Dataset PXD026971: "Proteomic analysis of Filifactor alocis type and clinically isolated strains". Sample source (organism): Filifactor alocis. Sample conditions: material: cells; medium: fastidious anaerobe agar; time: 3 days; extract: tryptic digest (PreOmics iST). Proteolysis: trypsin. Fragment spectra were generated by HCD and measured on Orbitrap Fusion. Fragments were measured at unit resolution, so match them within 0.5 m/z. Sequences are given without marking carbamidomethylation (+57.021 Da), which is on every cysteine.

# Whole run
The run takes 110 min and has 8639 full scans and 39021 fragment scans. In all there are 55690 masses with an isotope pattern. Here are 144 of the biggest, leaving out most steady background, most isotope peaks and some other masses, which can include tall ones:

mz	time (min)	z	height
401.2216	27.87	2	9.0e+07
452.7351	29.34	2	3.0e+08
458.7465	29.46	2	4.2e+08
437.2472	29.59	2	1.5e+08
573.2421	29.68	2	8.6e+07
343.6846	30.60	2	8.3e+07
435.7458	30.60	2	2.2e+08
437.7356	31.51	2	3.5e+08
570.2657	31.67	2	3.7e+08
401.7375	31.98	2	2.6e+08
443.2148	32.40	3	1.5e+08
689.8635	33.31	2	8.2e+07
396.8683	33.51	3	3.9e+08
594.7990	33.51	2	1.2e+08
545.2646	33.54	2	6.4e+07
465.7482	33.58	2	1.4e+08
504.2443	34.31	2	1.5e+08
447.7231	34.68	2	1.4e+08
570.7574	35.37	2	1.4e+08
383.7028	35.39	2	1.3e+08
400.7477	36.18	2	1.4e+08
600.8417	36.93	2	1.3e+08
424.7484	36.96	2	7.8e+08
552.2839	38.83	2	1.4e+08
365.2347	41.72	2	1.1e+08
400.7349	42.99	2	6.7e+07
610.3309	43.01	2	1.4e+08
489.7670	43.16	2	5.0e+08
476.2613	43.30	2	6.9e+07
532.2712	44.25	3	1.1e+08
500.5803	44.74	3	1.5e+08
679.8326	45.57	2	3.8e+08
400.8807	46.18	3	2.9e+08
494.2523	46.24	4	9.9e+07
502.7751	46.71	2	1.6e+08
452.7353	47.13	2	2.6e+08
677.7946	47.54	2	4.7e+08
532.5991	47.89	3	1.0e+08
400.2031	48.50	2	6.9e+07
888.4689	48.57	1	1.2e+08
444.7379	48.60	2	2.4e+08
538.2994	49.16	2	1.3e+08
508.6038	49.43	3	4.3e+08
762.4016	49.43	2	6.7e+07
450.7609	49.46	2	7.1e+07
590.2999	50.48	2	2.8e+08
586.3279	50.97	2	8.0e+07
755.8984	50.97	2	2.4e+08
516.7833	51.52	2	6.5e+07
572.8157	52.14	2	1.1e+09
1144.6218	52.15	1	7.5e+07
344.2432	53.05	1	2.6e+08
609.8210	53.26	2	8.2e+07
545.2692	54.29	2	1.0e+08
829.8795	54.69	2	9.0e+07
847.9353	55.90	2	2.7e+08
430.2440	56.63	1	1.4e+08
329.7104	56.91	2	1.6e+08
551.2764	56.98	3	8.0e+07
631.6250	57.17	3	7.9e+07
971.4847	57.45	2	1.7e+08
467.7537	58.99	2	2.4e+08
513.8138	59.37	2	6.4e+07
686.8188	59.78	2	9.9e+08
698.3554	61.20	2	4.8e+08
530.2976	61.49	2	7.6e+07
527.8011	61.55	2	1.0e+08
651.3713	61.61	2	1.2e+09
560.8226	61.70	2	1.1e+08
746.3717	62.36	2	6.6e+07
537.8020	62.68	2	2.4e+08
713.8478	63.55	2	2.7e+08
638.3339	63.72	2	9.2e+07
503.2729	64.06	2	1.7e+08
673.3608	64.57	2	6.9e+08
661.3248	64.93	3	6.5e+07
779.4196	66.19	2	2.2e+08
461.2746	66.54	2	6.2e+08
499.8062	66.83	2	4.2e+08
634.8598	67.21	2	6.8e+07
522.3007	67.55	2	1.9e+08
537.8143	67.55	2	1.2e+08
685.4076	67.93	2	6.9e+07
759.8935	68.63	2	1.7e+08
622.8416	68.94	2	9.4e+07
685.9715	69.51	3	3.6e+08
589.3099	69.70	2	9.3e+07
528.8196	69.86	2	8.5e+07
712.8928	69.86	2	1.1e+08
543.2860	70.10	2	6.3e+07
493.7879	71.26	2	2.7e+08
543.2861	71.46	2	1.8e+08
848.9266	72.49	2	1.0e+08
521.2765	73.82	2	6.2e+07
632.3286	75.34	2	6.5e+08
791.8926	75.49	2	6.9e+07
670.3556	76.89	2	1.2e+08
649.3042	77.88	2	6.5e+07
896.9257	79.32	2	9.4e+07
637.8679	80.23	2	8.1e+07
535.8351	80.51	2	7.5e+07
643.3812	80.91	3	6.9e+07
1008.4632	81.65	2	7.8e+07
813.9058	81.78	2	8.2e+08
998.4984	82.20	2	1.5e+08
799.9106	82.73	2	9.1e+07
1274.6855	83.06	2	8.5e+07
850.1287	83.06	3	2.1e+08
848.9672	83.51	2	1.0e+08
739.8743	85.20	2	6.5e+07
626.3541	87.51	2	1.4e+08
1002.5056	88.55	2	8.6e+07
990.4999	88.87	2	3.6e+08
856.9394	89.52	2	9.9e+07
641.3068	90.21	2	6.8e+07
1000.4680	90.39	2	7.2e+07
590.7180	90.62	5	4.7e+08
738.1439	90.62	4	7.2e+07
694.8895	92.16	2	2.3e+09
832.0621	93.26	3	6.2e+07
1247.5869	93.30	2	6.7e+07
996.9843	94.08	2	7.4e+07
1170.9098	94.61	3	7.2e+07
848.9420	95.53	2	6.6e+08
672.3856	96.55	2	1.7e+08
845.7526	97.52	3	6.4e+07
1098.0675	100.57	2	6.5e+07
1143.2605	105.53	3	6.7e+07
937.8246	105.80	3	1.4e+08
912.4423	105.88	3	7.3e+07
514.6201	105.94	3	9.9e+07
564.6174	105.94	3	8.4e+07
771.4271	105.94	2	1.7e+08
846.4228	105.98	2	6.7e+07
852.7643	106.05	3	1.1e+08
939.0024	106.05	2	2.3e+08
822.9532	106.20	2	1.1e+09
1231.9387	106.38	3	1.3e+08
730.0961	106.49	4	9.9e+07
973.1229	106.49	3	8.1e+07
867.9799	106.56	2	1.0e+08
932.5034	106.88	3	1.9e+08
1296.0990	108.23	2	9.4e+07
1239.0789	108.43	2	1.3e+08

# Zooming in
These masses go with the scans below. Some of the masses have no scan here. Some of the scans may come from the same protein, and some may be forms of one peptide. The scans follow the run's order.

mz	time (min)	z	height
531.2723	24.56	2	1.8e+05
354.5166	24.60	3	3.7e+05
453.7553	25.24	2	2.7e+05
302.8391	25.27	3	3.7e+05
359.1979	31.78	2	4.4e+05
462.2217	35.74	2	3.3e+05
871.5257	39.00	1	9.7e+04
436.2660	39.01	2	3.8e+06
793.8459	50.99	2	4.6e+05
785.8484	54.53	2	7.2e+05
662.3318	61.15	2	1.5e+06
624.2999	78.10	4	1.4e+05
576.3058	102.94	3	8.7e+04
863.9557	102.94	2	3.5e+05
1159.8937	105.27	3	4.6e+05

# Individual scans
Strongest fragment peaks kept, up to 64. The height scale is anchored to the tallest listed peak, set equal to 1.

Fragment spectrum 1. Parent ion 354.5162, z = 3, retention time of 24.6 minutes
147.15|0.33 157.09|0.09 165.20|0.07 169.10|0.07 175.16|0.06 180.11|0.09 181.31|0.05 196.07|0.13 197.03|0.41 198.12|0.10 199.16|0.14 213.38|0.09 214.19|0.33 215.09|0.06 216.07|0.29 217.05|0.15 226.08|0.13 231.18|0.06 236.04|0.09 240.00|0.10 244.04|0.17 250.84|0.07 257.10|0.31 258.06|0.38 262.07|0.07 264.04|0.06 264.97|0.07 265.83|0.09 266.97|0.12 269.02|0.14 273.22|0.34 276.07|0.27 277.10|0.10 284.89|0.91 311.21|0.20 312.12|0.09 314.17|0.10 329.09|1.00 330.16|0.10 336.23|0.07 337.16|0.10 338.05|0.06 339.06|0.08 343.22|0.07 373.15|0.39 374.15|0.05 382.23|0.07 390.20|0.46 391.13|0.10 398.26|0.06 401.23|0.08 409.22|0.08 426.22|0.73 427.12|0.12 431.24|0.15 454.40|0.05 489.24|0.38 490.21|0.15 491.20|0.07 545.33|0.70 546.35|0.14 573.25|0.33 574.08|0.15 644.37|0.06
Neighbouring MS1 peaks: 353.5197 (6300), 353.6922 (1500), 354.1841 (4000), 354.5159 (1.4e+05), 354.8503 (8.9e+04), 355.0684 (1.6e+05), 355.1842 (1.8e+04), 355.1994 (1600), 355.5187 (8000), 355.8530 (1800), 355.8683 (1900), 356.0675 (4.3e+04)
Peak identities: y1 = 147.15 | b3²⁺ = 165.20 | y2 = 276.07 | b3 = 329.09 | b6²⁺ = 337.16 | y3 = 390.20 | y3 iso1 = 391.13 | b4 = 426.22 | b4 iso1 = 427.12 | y4 = 489.24 | y4 iso1 = 490.21 | b5 = 573.25 | b5 iso1 = 574.08
Putative peptide: GRDPFVNEK, confident, 99%
Protein: Lysine--tRNA ligase (lysS, D6GRE2)

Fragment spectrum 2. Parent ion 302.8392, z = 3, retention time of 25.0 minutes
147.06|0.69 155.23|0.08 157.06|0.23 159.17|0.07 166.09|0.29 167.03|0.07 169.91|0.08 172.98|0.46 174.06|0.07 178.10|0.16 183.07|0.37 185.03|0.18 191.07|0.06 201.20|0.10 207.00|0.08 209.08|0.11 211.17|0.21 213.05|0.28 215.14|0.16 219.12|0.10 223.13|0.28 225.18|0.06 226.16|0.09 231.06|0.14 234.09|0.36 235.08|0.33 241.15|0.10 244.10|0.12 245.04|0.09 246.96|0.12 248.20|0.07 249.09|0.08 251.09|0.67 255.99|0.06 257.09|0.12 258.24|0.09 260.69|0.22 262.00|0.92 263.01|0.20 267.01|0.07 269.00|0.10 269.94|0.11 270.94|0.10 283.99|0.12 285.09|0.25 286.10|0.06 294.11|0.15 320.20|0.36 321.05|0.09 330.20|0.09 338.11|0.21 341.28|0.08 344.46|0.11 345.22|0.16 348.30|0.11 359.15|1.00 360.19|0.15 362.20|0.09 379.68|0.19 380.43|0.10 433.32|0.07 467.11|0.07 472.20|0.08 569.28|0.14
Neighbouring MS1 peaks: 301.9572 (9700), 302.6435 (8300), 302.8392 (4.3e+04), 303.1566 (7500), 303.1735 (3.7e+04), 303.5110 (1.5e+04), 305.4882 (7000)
Peak identities: y1 = 147.06 | a2 = 172.98 | b2-H2O = 183.07 | b2 = 201.20 | y2 = 262.00 | y5²⁺ = 285.09 | b3-H2O = 320.20 | b3 = 338.11 | y3 = 359.15 | y3 iso1 = 360.19 | y4 = 472.20 | y5 = 569.28
Putative peptide: SLHPLPDK, confident, 99%
Protein: Lysine--tRNA ligase (lysS, D6GRE2)

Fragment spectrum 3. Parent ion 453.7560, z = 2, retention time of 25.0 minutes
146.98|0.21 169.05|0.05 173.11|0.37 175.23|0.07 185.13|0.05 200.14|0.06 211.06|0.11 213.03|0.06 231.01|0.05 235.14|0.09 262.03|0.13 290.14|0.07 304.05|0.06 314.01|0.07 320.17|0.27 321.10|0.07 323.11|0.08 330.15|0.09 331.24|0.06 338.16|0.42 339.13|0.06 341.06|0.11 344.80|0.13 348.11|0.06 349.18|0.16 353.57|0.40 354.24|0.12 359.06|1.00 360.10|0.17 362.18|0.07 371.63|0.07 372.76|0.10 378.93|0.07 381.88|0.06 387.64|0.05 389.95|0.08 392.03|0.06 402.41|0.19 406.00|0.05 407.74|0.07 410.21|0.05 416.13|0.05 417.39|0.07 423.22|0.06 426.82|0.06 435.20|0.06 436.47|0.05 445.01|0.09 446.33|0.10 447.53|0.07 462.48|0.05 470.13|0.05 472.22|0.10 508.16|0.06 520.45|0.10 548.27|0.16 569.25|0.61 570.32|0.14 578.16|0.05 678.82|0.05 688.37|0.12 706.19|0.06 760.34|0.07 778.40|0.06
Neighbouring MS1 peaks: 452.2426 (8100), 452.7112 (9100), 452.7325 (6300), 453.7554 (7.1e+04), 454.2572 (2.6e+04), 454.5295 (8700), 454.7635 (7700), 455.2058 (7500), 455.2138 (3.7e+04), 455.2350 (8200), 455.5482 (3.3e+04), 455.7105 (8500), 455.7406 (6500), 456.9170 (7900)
The same neutral mass as scan 2, in a different charge state and at about the same time. Shared peaks include that scan's b3, y1, y2, y3, y4 and y5.
Peak identities: y1 = 146.98 | a2 = 173.11 | y2 = 262.03 | b3-H2O = 320.17 | b6²⁺ = 323.11 | b3 = 338.16 | y3-H2O = 341.06 | y6-H2O²⁺ = 344.80 | y6²⁺ = 353.57 | y3 = 359.06 | y3 iso1 = 360.10 | y7²⁺ = 410.21 | b4 = 435.20 | precursor-H2O²⁺ = 445.01 | y4 = 472.22 | b5 = 548.27 | y5 = 569.25 | y5 iso1 = 570.32 | y6-H2O = 688.37 | b7 = 760.34
Putative peptide: SLHPLPDK, confident, 99%
Protein: Lysine--tRNA ligase (lysS, D6GRE2)

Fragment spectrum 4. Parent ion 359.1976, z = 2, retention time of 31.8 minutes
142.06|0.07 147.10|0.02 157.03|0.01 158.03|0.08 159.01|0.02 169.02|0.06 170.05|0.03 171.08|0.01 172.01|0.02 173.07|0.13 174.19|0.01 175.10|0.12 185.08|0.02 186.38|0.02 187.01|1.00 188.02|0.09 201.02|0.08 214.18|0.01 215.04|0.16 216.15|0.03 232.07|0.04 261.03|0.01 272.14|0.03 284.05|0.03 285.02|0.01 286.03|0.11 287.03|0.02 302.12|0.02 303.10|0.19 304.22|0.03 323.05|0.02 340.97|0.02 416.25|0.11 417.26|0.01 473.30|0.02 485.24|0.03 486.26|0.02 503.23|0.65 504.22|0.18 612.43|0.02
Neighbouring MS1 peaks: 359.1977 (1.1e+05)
Peak identities: y1-NH3 = 158.03 | y1 = 175.10 | a2 = 187.01 | b2 = 215.04 | y2 = 232.07 | b3-H2O = 284.05 | y3-NH3 = 286.03 | b3 = 302.12 | y3 = 303.10 | y4 = 416.25 | y4 iso1 = 417.26 | y5-H2O = 485.24 | y5 = 503.23 | y5 iso1 = 504.22
Putative peptide: DVSIAGR, confident, 99%
Protein: Lysine--tRNA ligase (lysS, D6GRE2)

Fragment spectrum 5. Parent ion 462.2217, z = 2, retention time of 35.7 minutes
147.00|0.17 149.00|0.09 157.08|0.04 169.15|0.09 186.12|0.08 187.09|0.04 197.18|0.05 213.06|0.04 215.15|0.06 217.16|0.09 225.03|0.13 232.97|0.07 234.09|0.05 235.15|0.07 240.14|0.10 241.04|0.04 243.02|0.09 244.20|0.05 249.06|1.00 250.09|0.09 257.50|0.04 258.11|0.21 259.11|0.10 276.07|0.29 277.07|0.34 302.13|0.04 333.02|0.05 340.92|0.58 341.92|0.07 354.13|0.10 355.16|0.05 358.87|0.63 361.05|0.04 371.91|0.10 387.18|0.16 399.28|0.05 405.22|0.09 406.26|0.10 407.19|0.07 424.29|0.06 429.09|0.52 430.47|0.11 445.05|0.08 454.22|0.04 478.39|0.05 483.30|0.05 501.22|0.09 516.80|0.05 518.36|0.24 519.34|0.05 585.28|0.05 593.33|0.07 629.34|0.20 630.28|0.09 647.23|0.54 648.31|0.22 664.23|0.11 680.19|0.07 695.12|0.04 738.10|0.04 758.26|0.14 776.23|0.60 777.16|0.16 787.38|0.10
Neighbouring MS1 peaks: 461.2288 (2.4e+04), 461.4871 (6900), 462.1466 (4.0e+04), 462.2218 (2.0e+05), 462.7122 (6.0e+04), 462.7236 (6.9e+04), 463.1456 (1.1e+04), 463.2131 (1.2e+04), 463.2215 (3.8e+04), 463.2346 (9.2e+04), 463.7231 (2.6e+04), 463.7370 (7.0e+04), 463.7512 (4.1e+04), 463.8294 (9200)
Peak identities: y1 = 147.00 | a2 = 249.06 | y2-H2O = 258.11 | y2 = 276.07 | b2 = 277.07 | y3-H2O = 387.18 | y3 = 405.22 | b3 = 406.26 | b4-H2O or y4-NH3 = 501.22 | y4 = 518.36 | y5 = 647.23 | y6-H2O = 758.26 | y6 = 776.23
Putative peptide: FEELEEK, confident, 99%
Protein: Lysine--tRNA ligase (lysS, D6GRE2)

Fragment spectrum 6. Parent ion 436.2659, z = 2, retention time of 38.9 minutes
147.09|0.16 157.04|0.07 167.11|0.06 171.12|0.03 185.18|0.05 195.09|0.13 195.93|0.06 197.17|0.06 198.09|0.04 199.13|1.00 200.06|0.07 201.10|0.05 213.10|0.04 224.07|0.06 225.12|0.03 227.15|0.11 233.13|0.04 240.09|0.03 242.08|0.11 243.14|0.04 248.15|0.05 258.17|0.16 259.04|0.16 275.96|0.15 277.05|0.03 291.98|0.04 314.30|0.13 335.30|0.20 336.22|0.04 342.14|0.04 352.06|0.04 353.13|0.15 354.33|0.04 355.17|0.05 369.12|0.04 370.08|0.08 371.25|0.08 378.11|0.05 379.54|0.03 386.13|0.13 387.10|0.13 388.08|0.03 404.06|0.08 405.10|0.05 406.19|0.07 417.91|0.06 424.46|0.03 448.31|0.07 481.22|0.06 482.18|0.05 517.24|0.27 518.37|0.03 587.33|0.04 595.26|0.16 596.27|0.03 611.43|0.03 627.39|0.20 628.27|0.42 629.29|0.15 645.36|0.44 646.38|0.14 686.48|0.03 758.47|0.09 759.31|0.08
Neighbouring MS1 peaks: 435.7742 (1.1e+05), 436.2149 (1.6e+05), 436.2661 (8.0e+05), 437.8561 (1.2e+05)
Peak identities: y1 = 147.09 | a2 = 199.13 | b2 = 227.15 | y2-H2O = 258.17 | y5-H2O²⁺ = 314.30 | b3 = 355.17 | y3-H2O = 386.13 | y3 = 404.06 | y4 = 517.24 | y4 iso1 = 518.37 | y5-H2O = 627.39 | y5-NH3 = 628.27 | y5-NH3 iso1 = 629.29 | y5 = 645.36 | y5 iso1 = 646.38 | y6 = 758.47
Putative peptide: LIQLQEK, confident, 99%
Protein: Lysine--tRNA ligase (lysS, D6GRE2)

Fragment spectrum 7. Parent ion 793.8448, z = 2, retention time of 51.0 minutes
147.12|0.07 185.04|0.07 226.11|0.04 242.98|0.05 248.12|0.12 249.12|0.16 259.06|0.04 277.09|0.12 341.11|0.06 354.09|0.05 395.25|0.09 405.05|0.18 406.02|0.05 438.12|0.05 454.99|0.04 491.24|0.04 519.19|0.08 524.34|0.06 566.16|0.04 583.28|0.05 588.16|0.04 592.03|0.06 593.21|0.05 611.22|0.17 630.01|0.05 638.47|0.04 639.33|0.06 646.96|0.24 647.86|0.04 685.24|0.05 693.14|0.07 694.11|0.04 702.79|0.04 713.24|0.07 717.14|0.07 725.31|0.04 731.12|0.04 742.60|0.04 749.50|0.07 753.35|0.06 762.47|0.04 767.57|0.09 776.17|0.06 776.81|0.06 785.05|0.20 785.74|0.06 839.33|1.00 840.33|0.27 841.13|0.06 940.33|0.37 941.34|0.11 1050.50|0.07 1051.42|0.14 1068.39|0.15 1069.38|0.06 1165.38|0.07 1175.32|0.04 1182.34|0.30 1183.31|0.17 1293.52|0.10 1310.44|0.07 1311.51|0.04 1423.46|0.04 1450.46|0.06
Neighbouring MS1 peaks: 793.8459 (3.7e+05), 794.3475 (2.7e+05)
Peak identities: y1 = 147.12 | y2 = 248.12 | a2 = 249.12 | b2-H2O = 259.06 | b2 = 277.09 | y3 = 395.25 | b3 = 405.05 | b3 iso1 = 406.02 | a4 = 491.24 | b4 = 519.19 | y4 = 524.34 | y5 = 611.22 | b5-NH3 = 630.01 | b5 or y11-H2O²⁺ = 646.96 | y6-NH3 = 725.31 | b6-NH3 = 731.12 | precursor-H2O²⁺ = 785.05 | y7 = 839.33 | y7 iso1 = 840.33 | y8 = 940.33 | y8 iso1 = 941.34 | y9-H2O = 1050.50 | y9-NH3 = 1051.42 | y9 = 1068.39 | y9 iso1 = 1069.38 | y10-NH3 = 1165.38 | b10-NH3 = 1175.32 | y10 = 1182.34 | y10 iso1 = 1183.31 | y11-NH3 = 1293.52 | y11 = 1310.44 | b12-NH3 = 1423.46
Putative peptide: M[+15.9949]EQNQTPMSEFTK, confident, 99%
Protein: Lysine--tRNA ligase (lysS, D6GRE2)

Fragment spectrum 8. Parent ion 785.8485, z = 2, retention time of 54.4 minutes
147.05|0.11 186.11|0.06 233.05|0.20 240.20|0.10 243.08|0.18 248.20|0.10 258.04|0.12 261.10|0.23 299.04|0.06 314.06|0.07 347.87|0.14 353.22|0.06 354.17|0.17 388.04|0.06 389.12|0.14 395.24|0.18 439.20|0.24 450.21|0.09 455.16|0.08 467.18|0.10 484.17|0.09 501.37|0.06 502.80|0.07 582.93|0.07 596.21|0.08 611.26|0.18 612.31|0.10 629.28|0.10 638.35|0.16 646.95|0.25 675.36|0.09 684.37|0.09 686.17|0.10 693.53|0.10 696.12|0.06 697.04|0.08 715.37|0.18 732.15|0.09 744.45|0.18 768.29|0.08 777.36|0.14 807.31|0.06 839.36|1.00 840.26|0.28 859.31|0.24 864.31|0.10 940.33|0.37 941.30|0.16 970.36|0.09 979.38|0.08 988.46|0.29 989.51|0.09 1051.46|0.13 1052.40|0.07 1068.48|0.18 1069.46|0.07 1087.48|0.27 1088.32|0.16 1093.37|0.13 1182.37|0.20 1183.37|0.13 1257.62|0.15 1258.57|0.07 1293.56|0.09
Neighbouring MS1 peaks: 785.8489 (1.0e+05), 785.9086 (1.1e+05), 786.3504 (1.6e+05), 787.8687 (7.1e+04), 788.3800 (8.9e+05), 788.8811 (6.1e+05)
Against scan 7, this peptide measures about 15.99 Da lighter. Shared peaks include that scan's y1, y2, y3, y5, y7, y8, y9 and y10. Shifted by that mass: that scan's b2 to 261.10, b3 to 389.12.
Peak identities: y1 = 147.05 | a2 = 233.05 | b2-H2O = 243.08 | y2 = 248.20 | b2 = 261.10 | b3 = 389.12 | y3 = 395.24 | y10-H2O²⁺ = 582.93 | y5 = 611.26 | y5 iso1 = 612.31 | b6 = 732.15 | y7 = 839.36 | y7 iso1 = 840.26 | y8 = 940.33 | y8 iso1 = 941.30 | y9-NH3 = 1051.46 | y9-NH3 iso1 = 1052.40 | y9 = 1068.48 | y9 iso1 = 1069.46 | y10 = 1182.37 | y10 iso1 = 1183.37 | y11-NH3 = 1293.56
Putative peptide: MEQNQTPMSEFTK, confident, 99%
Protein: Lysine--tRNA ligase (lysS, D6GRE2)

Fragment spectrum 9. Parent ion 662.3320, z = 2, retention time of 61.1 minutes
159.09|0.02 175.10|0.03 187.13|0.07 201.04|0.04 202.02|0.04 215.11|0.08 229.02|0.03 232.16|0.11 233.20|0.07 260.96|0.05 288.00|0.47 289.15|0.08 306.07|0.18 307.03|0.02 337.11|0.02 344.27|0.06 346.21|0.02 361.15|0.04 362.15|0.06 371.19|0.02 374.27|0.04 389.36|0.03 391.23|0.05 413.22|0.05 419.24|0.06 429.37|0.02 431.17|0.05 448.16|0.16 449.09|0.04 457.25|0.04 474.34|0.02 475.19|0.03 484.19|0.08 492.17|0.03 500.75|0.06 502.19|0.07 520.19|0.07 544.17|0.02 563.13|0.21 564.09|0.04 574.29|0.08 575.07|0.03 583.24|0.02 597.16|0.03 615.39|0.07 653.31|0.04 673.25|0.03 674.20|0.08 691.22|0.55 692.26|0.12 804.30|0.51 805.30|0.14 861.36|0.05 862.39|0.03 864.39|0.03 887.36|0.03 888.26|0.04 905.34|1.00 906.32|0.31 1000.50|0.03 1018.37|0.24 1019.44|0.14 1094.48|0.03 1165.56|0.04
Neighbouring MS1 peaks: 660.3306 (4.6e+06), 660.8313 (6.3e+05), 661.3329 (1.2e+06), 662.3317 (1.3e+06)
Peak identities: b2 = 159.09 | y1 = 175.10 | y2-NH3 = 215.11 | y2 = 232.16 | b3-H2O = 288.00 | b3 = 306.07 | y6²⁺ = 346.21 | y3 = 361.15 | a4 = 391.23 | b4 = 419.24 | y4-NH3 = 431.17 | y4 = 448.16 | y4 iso1 = 449.09 | a5 = 492.17 | b5-H2O = 502.19 | b5 = 520.19 | y5 = 563.13 | y5 iso1 = 564.09 | y10-H2O²⁺ = 574.29 | y10²⁺ = 583.24 | precursor-H2O²⁺ = 653.31 | y6-H2O = 673.25 | y6-NH3 = 674.20 | y6 = 691.22 | y6 iso1 = 692.26 | y7 = 804.30 | y7 iso1 = 805.30 | y8-H2O = 887.36 | y8-NH3 = 888.26 | y8 = 905.34 | y8 iso1 = 906.32 | y9-H2O = 1000.50 | y9 = 1018.37 | y9 iso1 = 1019.44 | y10 = 1165.56
Putative peptide: ASFLTIQDSEGR, confident, 99%
Protein: Lysine--tRNA ligase (lysS, D6GRE2)

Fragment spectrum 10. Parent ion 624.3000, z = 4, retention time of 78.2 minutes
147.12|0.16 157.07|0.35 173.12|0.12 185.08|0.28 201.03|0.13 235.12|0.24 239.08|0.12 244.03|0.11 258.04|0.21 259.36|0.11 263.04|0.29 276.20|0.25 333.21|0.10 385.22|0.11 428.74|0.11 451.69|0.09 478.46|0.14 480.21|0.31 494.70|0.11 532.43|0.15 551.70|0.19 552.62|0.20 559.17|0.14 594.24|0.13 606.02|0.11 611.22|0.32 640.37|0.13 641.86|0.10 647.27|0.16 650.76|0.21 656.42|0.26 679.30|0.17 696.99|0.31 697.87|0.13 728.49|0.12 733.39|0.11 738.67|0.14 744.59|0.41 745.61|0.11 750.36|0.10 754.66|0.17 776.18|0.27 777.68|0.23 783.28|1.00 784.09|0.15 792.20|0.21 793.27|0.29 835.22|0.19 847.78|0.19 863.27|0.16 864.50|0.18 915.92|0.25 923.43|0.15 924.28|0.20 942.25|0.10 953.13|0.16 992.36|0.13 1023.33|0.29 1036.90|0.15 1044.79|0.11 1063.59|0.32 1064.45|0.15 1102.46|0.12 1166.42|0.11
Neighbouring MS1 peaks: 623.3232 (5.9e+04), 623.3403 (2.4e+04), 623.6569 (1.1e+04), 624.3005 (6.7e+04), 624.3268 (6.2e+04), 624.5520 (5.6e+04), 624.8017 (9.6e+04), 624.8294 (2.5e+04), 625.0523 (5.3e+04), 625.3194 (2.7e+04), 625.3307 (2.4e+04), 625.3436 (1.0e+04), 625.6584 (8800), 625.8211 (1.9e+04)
Against scan 5, the neutral mass is about 1570.74 Da heavier. The peaks in common include that scan's y1, y2, y5 and y6.
Peak identities: y1 = 147.12 | a2 = 235.12 | y2-H2O = 258.04 | b2 = 263.04 | y2 = 276.20 | b9²⁺ = 551.70 | y15³⁺ = 611.22 | y10²⁺ = 640.37 | y5 = 647.27 | y11²⁺ = 696.99 | y18³⁺ = 744.59 | y12²⁺ = 754.66 | y6 = 776.18 | y14²⁺ = 847.78 | y7 = 923.43 | b15²⁺ = 924.28 | b9 = 1102.46 | y9 = 1166.42
Putative peptide: FDYTHHSVDIIDKFEELEEK, confident, 99%
Protein: Lysine--tRNA ligase (lysS, D6GRE2)

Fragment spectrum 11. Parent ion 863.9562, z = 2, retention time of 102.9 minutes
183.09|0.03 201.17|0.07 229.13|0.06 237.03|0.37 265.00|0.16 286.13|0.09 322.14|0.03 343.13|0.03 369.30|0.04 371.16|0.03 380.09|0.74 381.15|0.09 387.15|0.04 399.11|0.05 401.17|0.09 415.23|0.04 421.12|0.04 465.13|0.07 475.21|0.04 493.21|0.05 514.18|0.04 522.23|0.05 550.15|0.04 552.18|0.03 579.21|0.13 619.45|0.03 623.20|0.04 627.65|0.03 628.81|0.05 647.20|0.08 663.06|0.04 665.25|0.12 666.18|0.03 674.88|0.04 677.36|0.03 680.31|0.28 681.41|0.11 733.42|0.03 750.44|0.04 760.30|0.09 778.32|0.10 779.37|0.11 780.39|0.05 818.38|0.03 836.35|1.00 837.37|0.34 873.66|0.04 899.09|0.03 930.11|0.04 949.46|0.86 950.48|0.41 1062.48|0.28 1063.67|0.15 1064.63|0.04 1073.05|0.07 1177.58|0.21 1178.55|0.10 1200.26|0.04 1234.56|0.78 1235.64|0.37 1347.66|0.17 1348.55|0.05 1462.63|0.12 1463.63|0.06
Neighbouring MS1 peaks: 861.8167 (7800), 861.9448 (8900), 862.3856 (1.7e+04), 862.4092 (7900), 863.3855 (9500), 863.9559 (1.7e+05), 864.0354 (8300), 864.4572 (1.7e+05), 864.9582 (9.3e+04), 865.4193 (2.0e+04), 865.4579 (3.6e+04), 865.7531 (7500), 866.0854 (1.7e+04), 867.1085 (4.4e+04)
Peak identities: a2 = 237.03 | b2 = 265.00 | y2 = 322.14 | b3 = 380.09 | b3 iso1 = 381.15 | y3 = 421.12 | a4 = 465.13 | b4 = 493.21 | b5 = 550.15 | y5 = 579.21 | b6-H2O = 647.20 | b6 = 665.25 | b6 iso1 = 666.18 | y6 = 680.31 | y6 iso1 = 681.41 | b7-H2O = 760.30 | b7 = 778.32 | y7 = 779.37 | y7 iso1 = 780.39 | y8-H2O = 818.38 | y8 = 836.35 | y8 iso1 = 837.37 | y9 = 949.46 | y9 iso1 = 950.48 | y10 = 1062.48 | y10 iso1 = 1063.67 | y11 = 1177.58 | y11 iso1 = 1178.55 | y12 = 1234.56 | y12 iso1 = 1235.64 | y13 = 1347.66 | y13 iso1 = 1348.55 | y14 = 1462.63 | y14 iso1 = 1463.63
Putative peptide: TYDIGDIIGVTGTVFR, confident, 99%
Protein: Lysine--tRNA ligase (lysS, D6GRE2)

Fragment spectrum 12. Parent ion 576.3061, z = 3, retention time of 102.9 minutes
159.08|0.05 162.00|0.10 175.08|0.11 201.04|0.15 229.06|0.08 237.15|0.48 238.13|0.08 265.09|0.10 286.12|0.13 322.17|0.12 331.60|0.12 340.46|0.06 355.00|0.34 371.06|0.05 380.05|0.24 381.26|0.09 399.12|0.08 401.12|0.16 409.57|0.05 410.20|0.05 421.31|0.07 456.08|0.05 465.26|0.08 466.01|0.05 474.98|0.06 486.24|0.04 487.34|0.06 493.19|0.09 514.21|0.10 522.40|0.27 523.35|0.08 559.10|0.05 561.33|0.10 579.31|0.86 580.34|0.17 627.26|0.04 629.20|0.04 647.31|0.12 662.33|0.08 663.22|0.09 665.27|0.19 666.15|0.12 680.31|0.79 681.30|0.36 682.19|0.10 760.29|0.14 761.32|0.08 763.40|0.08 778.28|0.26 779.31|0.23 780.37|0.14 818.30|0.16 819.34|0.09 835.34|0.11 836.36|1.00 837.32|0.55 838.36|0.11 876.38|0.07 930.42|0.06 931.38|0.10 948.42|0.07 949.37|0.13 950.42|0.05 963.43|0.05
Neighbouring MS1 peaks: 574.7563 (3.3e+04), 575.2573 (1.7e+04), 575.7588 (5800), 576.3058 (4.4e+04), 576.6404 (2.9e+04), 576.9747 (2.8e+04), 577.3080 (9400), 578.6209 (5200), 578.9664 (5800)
Same neutral mass as scan 11, in a different charge state and at about the same time. Shared peaks include scan 11's b6, b7, y2, y3, y5, y6, y8 and y9.
Peak identities: y1 = 175.08 | a2 = 237.15 | b2 = 265.09 | y2 = 322.17 | b3 = 380.05 | y3 = 421.31 | b4 = 493.19 | y4 = 522.40 | y4 iso1 = 523.35 | y5-H2O = 561.33 | y5 = 579.31 | y5 iso1 = 580.34 | y6-H2O = 662.33 | y6-NH3 = 663.22 | b6 = 665.27 | y6 = 680.31 | y6 iso1 = 681.30 | b7-H2O = 760.29 | b7-H2O iso1 = 761.32 | b7 = 778.28 | y8 = 836.36 | y8 iso1 = 837.32 | b9-H2O = 930.42 | b9 = 948.42 | y9 = 949.37 | y9 iso1 = 950.42
Putative peptide: TYDIGDIIGVTGTVFR, confident, 99%
Protein: Lysine--tRNA ligase (lysS, D6GRE2)

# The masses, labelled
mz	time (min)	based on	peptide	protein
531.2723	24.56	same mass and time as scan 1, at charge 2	GRDPFVNEK	lysS
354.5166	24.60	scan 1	GRDPFVNEK	lysS
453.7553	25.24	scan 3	SLHPLPDK	lysS
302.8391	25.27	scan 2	SLHPLPDK	lysS
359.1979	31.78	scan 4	DVSIAGR	lysS
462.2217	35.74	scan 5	FEELEEK	lysS
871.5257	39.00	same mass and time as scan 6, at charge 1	LIQLQEK	lysS
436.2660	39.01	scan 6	LIQLQEK	lysS
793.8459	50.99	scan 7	M[+15.9949]EQNQTPMSEFTK	lysS
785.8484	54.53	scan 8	MEQNQTPMSEFTK	lysS
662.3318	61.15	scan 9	ASFLTIQDSEGR	lysS
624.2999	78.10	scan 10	FDYTHHSVDIIDKFEELEEK	lysS
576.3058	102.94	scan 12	TYDIGDIIGVTGTVFR	lysS
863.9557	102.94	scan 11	TYDIGDIIGVTGTVFR	lysS
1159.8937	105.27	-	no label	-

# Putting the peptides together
- Scans 1, 2, 3, 4, 5, 6, 7, 8, 9, 10, 11 and 12: 9 peptides of Lysine--tRNA ligase (lysS, D6GRE2). These scans cover residues 8-20, 26-68, 78-89, 109-124 and 143-150 of its 508 residues.